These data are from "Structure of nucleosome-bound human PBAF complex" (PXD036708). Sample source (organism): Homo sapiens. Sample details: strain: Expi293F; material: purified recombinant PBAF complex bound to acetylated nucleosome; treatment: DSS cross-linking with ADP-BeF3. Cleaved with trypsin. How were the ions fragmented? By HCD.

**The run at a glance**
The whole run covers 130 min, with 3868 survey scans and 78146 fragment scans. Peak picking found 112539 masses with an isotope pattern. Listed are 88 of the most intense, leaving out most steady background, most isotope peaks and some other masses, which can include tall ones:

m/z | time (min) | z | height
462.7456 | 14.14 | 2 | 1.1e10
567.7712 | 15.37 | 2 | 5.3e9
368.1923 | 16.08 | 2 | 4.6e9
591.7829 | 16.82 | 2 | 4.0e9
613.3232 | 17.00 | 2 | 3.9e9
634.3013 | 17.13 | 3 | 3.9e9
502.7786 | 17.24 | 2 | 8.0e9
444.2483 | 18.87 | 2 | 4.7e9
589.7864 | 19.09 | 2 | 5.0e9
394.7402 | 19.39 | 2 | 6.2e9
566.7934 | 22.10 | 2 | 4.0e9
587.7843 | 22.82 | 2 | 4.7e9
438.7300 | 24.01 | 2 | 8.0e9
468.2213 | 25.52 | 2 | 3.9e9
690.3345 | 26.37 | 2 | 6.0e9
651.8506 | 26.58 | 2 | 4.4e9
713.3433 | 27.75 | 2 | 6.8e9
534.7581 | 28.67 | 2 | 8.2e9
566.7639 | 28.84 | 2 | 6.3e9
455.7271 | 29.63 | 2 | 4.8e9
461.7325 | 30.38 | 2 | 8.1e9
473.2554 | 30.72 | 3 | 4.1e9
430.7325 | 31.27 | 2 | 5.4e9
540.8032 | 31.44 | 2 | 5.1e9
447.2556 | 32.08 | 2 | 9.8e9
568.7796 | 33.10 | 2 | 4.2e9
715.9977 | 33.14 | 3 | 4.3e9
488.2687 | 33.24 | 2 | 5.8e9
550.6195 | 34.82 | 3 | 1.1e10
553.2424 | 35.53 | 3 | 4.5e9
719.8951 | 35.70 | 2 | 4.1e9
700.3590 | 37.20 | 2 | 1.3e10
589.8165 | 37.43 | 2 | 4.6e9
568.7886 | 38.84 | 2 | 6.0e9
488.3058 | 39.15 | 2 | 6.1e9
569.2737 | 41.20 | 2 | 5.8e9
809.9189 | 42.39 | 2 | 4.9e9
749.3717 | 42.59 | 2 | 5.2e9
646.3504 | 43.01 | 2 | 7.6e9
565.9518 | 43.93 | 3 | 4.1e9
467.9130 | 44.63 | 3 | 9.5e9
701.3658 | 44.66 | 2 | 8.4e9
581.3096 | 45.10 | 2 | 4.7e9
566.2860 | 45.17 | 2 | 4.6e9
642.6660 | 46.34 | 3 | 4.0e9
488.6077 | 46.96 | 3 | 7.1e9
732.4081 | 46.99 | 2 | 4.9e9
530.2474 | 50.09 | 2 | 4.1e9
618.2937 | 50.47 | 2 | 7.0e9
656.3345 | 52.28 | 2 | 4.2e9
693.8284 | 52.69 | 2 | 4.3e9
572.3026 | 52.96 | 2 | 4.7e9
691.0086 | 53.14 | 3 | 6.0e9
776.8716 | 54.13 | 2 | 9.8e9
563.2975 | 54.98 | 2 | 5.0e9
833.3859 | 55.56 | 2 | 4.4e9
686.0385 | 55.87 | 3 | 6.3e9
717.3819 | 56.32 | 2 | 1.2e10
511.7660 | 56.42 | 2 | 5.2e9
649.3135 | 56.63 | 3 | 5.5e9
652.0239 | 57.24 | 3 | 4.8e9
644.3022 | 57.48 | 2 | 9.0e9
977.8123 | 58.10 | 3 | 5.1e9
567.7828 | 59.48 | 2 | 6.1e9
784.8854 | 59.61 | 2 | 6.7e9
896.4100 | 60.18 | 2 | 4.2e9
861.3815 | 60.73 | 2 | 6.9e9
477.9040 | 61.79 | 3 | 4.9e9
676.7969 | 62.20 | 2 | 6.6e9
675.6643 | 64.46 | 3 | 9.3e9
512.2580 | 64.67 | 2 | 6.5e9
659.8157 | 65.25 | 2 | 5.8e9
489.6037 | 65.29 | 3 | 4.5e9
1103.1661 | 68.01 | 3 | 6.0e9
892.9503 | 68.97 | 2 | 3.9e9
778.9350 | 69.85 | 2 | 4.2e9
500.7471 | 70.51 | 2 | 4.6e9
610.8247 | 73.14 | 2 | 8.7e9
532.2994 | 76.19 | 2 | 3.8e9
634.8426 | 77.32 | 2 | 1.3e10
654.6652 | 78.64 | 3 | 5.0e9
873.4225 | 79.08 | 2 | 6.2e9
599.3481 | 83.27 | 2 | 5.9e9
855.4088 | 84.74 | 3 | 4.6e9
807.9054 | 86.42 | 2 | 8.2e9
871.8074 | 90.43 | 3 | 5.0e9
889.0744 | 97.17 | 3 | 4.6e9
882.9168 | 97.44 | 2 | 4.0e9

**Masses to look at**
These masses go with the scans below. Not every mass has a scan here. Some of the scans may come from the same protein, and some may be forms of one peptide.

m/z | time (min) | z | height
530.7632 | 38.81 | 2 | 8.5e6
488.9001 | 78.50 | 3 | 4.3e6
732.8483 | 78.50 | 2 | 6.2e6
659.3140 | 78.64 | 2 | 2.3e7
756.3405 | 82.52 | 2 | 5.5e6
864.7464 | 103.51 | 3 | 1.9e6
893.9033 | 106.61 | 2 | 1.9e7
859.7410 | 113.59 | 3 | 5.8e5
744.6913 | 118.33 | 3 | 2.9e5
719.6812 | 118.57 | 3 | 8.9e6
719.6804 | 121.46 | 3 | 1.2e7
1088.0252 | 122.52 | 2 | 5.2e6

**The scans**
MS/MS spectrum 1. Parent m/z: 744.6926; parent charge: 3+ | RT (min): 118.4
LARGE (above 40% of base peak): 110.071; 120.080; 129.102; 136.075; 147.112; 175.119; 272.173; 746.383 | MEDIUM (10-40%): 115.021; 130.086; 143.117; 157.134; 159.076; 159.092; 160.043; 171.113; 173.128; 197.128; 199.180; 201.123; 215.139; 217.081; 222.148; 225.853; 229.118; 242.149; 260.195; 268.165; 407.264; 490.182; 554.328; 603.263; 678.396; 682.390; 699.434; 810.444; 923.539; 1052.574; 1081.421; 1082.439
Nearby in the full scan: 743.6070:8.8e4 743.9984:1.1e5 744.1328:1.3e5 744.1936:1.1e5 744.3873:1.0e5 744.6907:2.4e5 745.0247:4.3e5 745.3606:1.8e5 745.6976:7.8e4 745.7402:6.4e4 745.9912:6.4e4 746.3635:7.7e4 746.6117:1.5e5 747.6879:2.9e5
Putative peptide: (cam)-TDSEIYEDAVELQQFFIK
How sure: 0.35
Alternative assignments: TDSE(cam)IYEDAVELQQFFIK [0.30]; other [0.35]
Protein: Protein polybromo-1 (PBRM1, Q86U86), if the peptide is right
Annotated peaks (first sequence):
- y1, 147.112
- y2, 260.195
- y3, 407.264
- y4, 554.328
- y5, 682.390
- y6, 810.444
- y7, 923.539
- y8, 1052.574
- b1, 159.076
- b4, 490.182
- b5, 603.263
- b9, 1081.421
- y1-18, 129.102
- y1-17, 130.086
- internal-AV-28, 143.117
- internal-AV, 171.113
- internal-VE-28, 201.123
- internal-SE, 217.081
- internal-VE, 229.118
- internal-LQ, 242.149
- Imm-F, 120.080
- Imm-Y, 136.075

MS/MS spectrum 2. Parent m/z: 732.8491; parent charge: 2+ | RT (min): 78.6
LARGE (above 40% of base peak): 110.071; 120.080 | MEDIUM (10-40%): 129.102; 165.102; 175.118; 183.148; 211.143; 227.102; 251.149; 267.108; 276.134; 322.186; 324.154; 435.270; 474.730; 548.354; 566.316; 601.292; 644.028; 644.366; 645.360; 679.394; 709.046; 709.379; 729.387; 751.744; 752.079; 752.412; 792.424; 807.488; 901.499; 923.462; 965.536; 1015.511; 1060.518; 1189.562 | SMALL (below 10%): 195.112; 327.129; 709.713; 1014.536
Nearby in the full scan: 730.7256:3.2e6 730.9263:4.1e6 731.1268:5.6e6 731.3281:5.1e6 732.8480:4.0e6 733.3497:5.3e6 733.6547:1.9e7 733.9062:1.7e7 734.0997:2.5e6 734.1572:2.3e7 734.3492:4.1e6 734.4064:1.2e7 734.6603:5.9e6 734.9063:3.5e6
Putative peptide: FQEHMFEVLER
How sure: 0.99
Protein: Protein polybromo-1 (PBRM1, Q86U86)
Annotated peaks:
- y1, 175.118
- y5, 645.360
- y6, 792.424
- y7, 923.462
- y8, 1060.518
- y9, 1189.562
- b2, 276.134
- Imm-H, 110.071
- Imm-F, 120.080

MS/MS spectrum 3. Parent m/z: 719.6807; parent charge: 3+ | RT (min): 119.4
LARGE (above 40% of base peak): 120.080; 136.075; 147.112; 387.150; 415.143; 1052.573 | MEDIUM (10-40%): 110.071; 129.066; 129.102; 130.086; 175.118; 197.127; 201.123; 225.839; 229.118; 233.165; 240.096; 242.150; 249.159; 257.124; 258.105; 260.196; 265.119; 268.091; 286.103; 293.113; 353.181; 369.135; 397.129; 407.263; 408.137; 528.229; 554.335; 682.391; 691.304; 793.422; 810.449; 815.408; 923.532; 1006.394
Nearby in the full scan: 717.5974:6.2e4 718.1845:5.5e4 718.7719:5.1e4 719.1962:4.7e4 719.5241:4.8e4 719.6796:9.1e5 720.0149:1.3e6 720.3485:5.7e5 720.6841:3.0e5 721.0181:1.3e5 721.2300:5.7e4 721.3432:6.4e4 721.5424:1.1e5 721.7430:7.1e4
Putative peptide: TD(-h2o)SEIYEDAVELQQFFIK
How sure: 0.35
Alternative assignments: T(-h2o)DSEIYEDAVELQQFFIK [0.30]; TDS(-h2o)EIYEDAVELQQFFIK [0.25]; other [0.10]
Protein: Protein polybromo-1 (PBRM1, Q86U86)
Annotated peaks (first sequence):
- y1, 147.112
- y2, 260.196
- y3, 407.263
- y4, 554.335
- y5, 682.391
- y6, 810.449
- y7, 923.532
- y8, 1052.573
- y13(2+), 815.408
- b3, 286.103
- b4, 415.143
- b5, 528.229
- b9, 1006.394
- y1-18, 129.102
- y1-17, 130.086
- y6-17, 793.422
- b3-18, 268.091
- a3, 258.105
- a4, 387.150
- internal-VE-28, 201.123
- internal-VE, 229.118
- internal-LQ, 242.150
- internal-QQ, 257.124
- internal-YE-28, 265.119
- internal-YE, 293.113
- internal-YED, 408.137
- Imm-F, 120.080
- Imm-Y, 136.075

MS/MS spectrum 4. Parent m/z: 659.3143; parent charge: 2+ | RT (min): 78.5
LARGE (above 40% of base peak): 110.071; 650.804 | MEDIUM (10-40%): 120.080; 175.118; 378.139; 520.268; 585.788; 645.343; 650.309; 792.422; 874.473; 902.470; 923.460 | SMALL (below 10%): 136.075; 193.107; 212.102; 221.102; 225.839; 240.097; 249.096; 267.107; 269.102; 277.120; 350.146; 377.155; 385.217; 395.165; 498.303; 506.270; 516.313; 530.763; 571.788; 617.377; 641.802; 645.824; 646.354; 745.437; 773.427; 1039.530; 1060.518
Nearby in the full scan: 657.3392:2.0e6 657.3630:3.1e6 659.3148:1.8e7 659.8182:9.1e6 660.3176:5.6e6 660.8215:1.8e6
Against scan 2, this peptide measures about 147.07 Da lighter. The peaks in common include that scan's y1, y6, y7 and y8.
Putative peptide: QEHMFEVLER
How sure: 0.99
Protein: Protein polybromo-1 (PBRM1, Q86U86)
Annotated peaks:
- y1, 175.118
- y4, 516.313
- y6, 792.422
- y7, 923.460
- y8, 1060.518
- y8(2+), 530.763
- b3, 395.165
- y4-18, 498.303
- b2-18, 240.097
- b3-18, 377.155
- b3-17, 378.139
- precursor-18(2+), 650.309
- precursor-17(2+), 650.804
- internal-EH-18, 249.096
- internal-EH, 267.107
- internal-FE, 277.120
- Imm-H, 110.071
- Imm-F, 120.080

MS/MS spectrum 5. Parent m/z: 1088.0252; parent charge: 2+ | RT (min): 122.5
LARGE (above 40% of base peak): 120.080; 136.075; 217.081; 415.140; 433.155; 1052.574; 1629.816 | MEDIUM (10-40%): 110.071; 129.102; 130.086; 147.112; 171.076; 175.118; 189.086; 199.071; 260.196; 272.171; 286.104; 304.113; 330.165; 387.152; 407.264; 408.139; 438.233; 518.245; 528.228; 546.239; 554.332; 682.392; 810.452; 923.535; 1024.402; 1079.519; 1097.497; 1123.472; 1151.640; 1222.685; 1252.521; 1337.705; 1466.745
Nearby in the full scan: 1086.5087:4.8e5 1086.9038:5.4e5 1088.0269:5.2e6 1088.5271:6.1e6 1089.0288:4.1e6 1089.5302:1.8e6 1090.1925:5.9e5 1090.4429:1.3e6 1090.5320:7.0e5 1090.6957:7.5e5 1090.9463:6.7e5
Putative peptide: TDSEIYEDAVELQQFFIK
How sure: 0.99
Protein: Protein polybromo-1 (PBRM1, Q86U86)
Annotated peaks:
- y1, 147.112
- y2, 260.196
- y3, 407.264
- y4, 554.332
- y5, 682.392
- y6, 810.452
- y7, 923.535
- y8, 1052.574
- y9, 1151.640
- y10, 1222.685
- y11, 1337.705
- y12, 1466.745
- y13, 1629.816
- b2, 217.081
- b3, 304.113
- b4, 433.155
- b5, 546.239
- b9, 1024.402
- b10, 1123.472
- b11, 1252.521
- y1-18, 129.102
- y1-17, 130.086
- b2-18, 199.071
- b3-18, 286.104
- b4-18, 415.140
- b5-18, 528.228
- a2, 189.086
- a5, 518.245
- precursor-17(2+), 1079.519
- internal-SEI, 330.165
- internal-YED, 408.139
- Imm-F, 120.080
- Imm-Y, 136.075

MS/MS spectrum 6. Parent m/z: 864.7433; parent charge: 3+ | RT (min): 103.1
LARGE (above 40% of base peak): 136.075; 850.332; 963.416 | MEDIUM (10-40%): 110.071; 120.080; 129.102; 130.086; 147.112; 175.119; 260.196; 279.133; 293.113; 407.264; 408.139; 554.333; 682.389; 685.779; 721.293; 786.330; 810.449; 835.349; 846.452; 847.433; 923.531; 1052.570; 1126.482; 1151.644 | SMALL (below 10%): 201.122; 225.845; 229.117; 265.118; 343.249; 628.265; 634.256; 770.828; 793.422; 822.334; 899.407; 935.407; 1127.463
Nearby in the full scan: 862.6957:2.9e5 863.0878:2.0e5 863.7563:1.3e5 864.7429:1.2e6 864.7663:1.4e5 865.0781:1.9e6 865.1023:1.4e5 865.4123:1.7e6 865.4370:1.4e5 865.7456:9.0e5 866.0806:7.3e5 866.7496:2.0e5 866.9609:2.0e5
Relative to scan 5, this peptide measures about 417.17 Da heavier. Shared peaks include scan 5's y2, y3, y4, y5, y6, y7, y8 and y9. Shifted by that mass: that scan's b2 to 634.256 (b5 here), b3 to 721.293 (b6 here), b4 to 850.332 (b7 here), b5 to 963.416 (b8 here).
Putative peptide: M(ox)NRTDSEIYEDAVELQQFFIK
How sure: 0.99
Protein: Protein polybromo-1 (PBRM1, Q86U86)
Annotated peaks:
- y1, 147.112
- y2, 260.196
- y3, 407.264
- y4, 554.333
- y5, 682.389
- y6, 810.449
- y7, 923.531
- y8, 1052.570
- y9, 1151.644
- b5, 634.256
- b6, 721.293
- b7, 850.332
- b8, 963.416
- b9, 1126.482
- b10(2+), 628.265
- b11(2+), 685.779
- b13(2+), 770.828
- b14(2+), 835.349
- y1-18, 129.102
- y1-17, 130.086
- y6-17, 793.422
- b7-64, 786.330
- a7, 822.334
- internal-VE-28, 201.122
- internal-VE, 229.117
- internal-YE-28, 265.118
- internal-YE, 293.113
- internal-YED, 408.139
- Imm-F, 120.080
- Imm-Y, 136.075

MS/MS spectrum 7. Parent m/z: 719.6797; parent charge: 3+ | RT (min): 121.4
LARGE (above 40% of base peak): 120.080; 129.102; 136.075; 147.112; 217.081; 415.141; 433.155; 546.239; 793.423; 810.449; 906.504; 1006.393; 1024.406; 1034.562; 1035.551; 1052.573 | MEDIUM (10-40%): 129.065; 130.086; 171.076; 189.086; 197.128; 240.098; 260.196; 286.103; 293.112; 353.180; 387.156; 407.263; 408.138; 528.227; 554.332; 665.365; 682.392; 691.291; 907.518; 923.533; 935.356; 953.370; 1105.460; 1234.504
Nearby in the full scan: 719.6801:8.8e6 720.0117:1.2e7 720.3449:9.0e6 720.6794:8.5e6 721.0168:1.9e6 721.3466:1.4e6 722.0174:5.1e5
Putative peptide: TDSEIYED(-h2o)AVELQQFFIK
How sure: 0.35
Alternative assignments: TDSEIYEDAVE(-h2o)LQQFFIK [0.25]; TDSEIYE(-h2o)DAVELQQFFIK [0.15]; other [0.25]
Protein: Protein polybromo-1 (PBRM1, Q86U86), if the peptide is right
Annotated peaks (first sequence):
- y1, 147.112
- y2, 260.196
- y3, 407.263
- y4, 554.332
- y5, 682.392
- y6, 810.449
- y7, 923.533
- y8, 1052.573
- b2, 217.081
- b4, 433.155
- b5, 546.239
- b8, 935.356
- b9, 1006.393
- b10, 1105.460
- b11, 1234.504
- y1-18, 129.102
- y1-17, 130.086
- y5-17, 665.365
- y6-17, 793.423
- y7-17, 906.504
- y8-18, 1034.562
- y8-17, 1035.551
- b3-18, 286.103
- b4-18, 415.141
- b5-18, 528.227
- b6-18, 691.291
- a2, 189.086
- internal-YE, 293.112
- Imm-F, 120.080
- Imm-Y, 136.075

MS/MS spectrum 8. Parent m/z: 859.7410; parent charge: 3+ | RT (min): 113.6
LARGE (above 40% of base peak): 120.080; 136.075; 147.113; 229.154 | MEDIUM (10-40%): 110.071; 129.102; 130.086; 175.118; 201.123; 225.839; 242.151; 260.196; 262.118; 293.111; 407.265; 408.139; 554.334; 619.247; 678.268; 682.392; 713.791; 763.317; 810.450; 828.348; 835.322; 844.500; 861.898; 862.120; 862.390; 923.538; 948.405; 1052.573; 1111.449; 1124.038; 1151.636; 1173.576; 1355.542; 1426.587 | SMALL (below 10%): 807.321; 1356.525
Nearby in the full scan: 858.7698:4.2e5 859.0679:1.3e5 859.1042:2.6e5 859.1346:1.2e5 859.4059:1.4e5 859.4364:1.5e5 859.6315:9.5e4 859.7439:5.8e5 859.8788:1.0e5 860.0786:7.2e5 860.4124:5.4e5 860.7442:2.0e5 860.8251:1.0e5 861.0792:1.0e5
Against scan 6, the neutral mass is about 15.01 Da lighter. Recurring here: scan 6's y2, y3, y4, y5, y6, y7, y8 and y9. Shifted by that mass, divided by the ion's charge: that scan's b5 to 619.247, b7 to 835.322, b8 to 948.405, b11(2+) to 678.268, b13(2+) to 763.317.
Putative peptide: MN(deam)RTDSEIYEDAVELQQFFIK
How sure: 0.95
Protein: Protein polybromo-1 (PBRM1, Q86U86)
Annotated peaks:
- y1, 147.113
- y2, 260.196
- y3, 407.265
- y4, 554.334
- y5, 682.392
- y6, 810.450
- y7, 923.538
- y8, 1052.573
- y9, 1151.636
- b5, 619.247
- b7, 835.322
- b8, 948.405
- b11, 1355.542
- b11(2+), 678.268
- b12, 1426.587
- b12(2+), 713.791
- b13(2+), 763.317
- y1-18, 129.102
- y1-17, 130.086
- internal-LQ, 242.151
- internal-YE, 293.111
- internal-YED, 408.139
- Imm-F, 120.080
- Imm-Y, 136.075

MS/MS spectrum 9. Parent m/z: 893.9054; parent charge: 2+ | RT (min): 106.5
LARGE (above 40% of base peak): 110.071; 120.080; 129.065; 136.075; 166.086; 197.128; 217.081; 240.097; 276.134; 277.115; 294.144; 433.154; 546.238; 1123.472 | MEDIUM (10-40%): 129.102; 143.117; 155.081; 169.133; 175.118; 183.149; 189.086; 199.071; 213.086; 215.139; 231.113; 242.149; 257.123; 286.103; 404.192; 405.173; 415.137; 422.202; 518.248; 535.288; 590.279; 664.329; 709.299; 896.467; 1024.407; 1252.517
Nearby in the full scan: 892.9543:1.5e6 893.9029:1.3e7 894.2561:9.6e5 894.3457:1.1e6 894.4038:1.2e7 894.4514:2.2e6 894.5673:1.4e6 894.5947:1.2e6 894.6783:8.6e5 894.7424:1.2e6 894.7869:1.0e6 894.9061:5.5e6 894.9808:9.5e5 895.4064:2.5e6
Against scan 5, the neutral mass is about 388.24 Da lighter. Shared peaks include that scan's b2, b4, b5, b9, b10 and b11. Shifted by that mass: that scan's y5 to 294.144 (y2 here), y6 to 422.202 (y3 here), y7 to 535.288 (y4 here), y8 to 664.329 (y5 here).
Putative peptide: TDSEIYEDAVELQQF
How sure: 0.90
Protein: Protein polybromo-1 (PBRM1, Q86U86)
Annotated peaks:
- y1, 166.086
- y2, 294.144
- y3, 422.202
- y4, 535.288
- y5, 664.329
- b2, 217.081
- b4, 433.154
- b5, 546.238
- b6, 709.299
- b9, 1024.407
- b10, 1123.472
- b11, 1252.517
- y2-18, 276.134
- y2-17, 277.115
- y3-18, 404.192
- y3-17, 405.173
- b2-18, 199.071
- b3-18, 286.103
- a2, 189.086
- internal-LQ, 242.149
- internal-QQ, 257.123
- Imm-F, 120.080
- Imm-Y, 136.075

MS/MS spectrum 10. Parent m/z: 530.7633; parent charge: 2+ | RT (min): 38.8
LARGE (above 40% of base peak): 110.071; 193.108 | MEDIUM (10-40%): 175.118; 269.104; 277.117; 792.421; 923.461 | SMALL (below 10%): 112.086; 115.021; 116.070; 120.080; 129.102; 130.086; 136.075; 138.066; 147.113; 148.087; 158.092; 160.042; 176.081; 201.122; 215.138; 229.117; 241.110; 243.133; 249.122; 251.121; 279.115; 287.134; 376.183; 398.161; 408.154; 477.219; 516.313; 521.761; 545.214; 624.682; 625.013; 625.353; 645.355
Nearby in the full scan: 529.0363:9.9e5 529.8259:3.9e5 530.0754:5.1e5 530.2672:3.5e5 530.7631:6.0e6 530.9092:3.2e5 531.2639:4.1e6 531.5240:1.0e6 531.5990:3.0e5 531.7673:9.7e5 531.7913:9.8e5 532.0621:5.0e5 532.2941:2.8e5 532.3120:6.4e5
Relative to scan 4, this peptide measures about 257.10 Da lighter. Recurring here: scan 4's y1, y4, y6 and y7.
Putative peptide: HMFEVLER
How sure: 0.99
Protein: Protein polybromo-1 (PBRM1, Q86U86)
Annotated peaks:
- y1, 175.118
- y4, 516.313
- y5, 645.355
- y6, 792.421
- y7, 923.461
- b2, 269.104
- b4, 545.214
- y1-17, 158.092
- y2-17, 287.134
- b3-18, 398.161
- a2, 241.110
- precursor-18(2+), 521.761
- internal-EV-28, 201.122
- internal-LE-28, 215.138
- internal-EV, 229.117
- internal-LE, 243.133
- internal-FE-28, 249.122
- internal-MF-28, 251.121
- internal-FE, 277.117
- internal-MF, 279.115
- internal-FEV, 376.183
- internal-MFE, 408.154
- Imm-H, 110.071
- Imm-R-17, 112.086
- Imm-F, 120.080

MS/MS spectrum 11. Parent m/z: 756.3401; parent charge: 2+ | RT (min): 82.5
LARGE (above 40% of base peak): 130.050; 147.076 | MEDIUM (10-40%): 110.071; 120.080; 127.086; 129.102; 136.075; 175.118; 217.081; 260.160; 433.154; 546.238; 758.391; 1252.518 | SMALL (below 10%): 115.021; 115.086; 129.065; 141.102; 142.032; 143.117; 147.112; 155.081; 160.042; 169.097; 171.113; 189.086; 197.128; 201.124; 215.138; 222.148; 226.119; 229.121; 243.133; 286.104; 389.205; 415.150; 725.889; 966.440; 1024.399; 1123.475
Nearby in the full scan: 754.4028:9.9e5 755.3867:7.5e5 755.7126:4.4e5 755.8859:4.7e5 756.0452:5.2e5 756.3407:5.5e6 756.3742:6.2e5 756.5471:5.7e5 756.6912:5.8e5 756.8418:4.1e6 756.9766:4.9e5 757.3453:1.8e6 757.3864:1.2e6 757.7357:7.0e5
Relative to scan 9, this peptide measures about 275.13 Da lighter. The peaks in common include that scan's b2, b4, b5, b9, b10 and b11. Shifted by that mass: scan 9's y3 to 147.076 (y1 here), y4 to 260.160 (y2 here), y5 to 389.205 (y3 here).
Putative peptide: TDSEIYEDAVELQ
How sure: 0.99
Protein: Protein polybromo-1 (PBRM1, Q86U86)
Annotated peaks:
- y1, 147.076
- y2, 260.160
- y3, 389.205
- y8, 966.440
- b2, 217.081
- b4, 433.154
- b5, 546.238
- b9, 1024.399
- b10, 1123.475
- b11, 1252.518
- y1-18, 129.065
- y1-17, 130.050
- y2-17, 243.133
- b3-18, 286.104
- a2, 189.086
- internal-AV-28, 143.117
- internal-AV, 171.113
- Imm-Y, 136.075

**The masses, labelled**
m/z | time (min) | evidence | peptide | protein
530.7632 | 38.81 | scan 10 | HMFEVLER | PBRM1
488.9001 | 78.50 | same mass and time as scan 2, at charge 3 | FQEHMFEVLER | PBRM1
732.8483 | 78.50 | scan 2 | FQEHMFEVLER | PBRM1
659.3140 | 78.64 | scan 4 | QEHMFEVLER | PBRM1
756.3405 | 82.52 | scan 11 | TDSEIYEDAVELQ | PBRM1
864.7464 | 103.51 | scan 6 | M(ox)NRTDSEIYEDAVELQQFFIK | PBRM1
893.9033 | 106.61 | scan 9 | TDSEIYEDAVELQQF | PBRM1
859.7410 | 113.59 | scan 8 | MN(deam)RTDSEIYEDAVELQQFFIK | PBRM1
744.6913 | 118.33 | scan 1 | (cam)-TDSEIYEDAVELQQFFIK (only a guess) | PBRM1, if the peptide is right
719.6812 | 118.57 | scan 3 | TD(-h2o)SEIYEDAVELQQFFIK (site uncertain) | PBRM1
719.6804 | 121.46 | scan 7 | TDSEIYED(-h2o)AVELQQFFIK (only a guess) | PBRM1, if the peptide is right
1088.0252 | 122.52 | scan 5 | TDSEIYEDAVELQQFFIK | PBRM1

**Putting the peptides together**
- Scans 2, 3, 4, 5, 6, 8, 9, 10 and 11: 7 peptides of Protein polybromo-1 (PBRM1, Q86U86). These scans cover residues 840-850 and 854-874 of its 1689 residues. Scans 1 and 7 may belong here too.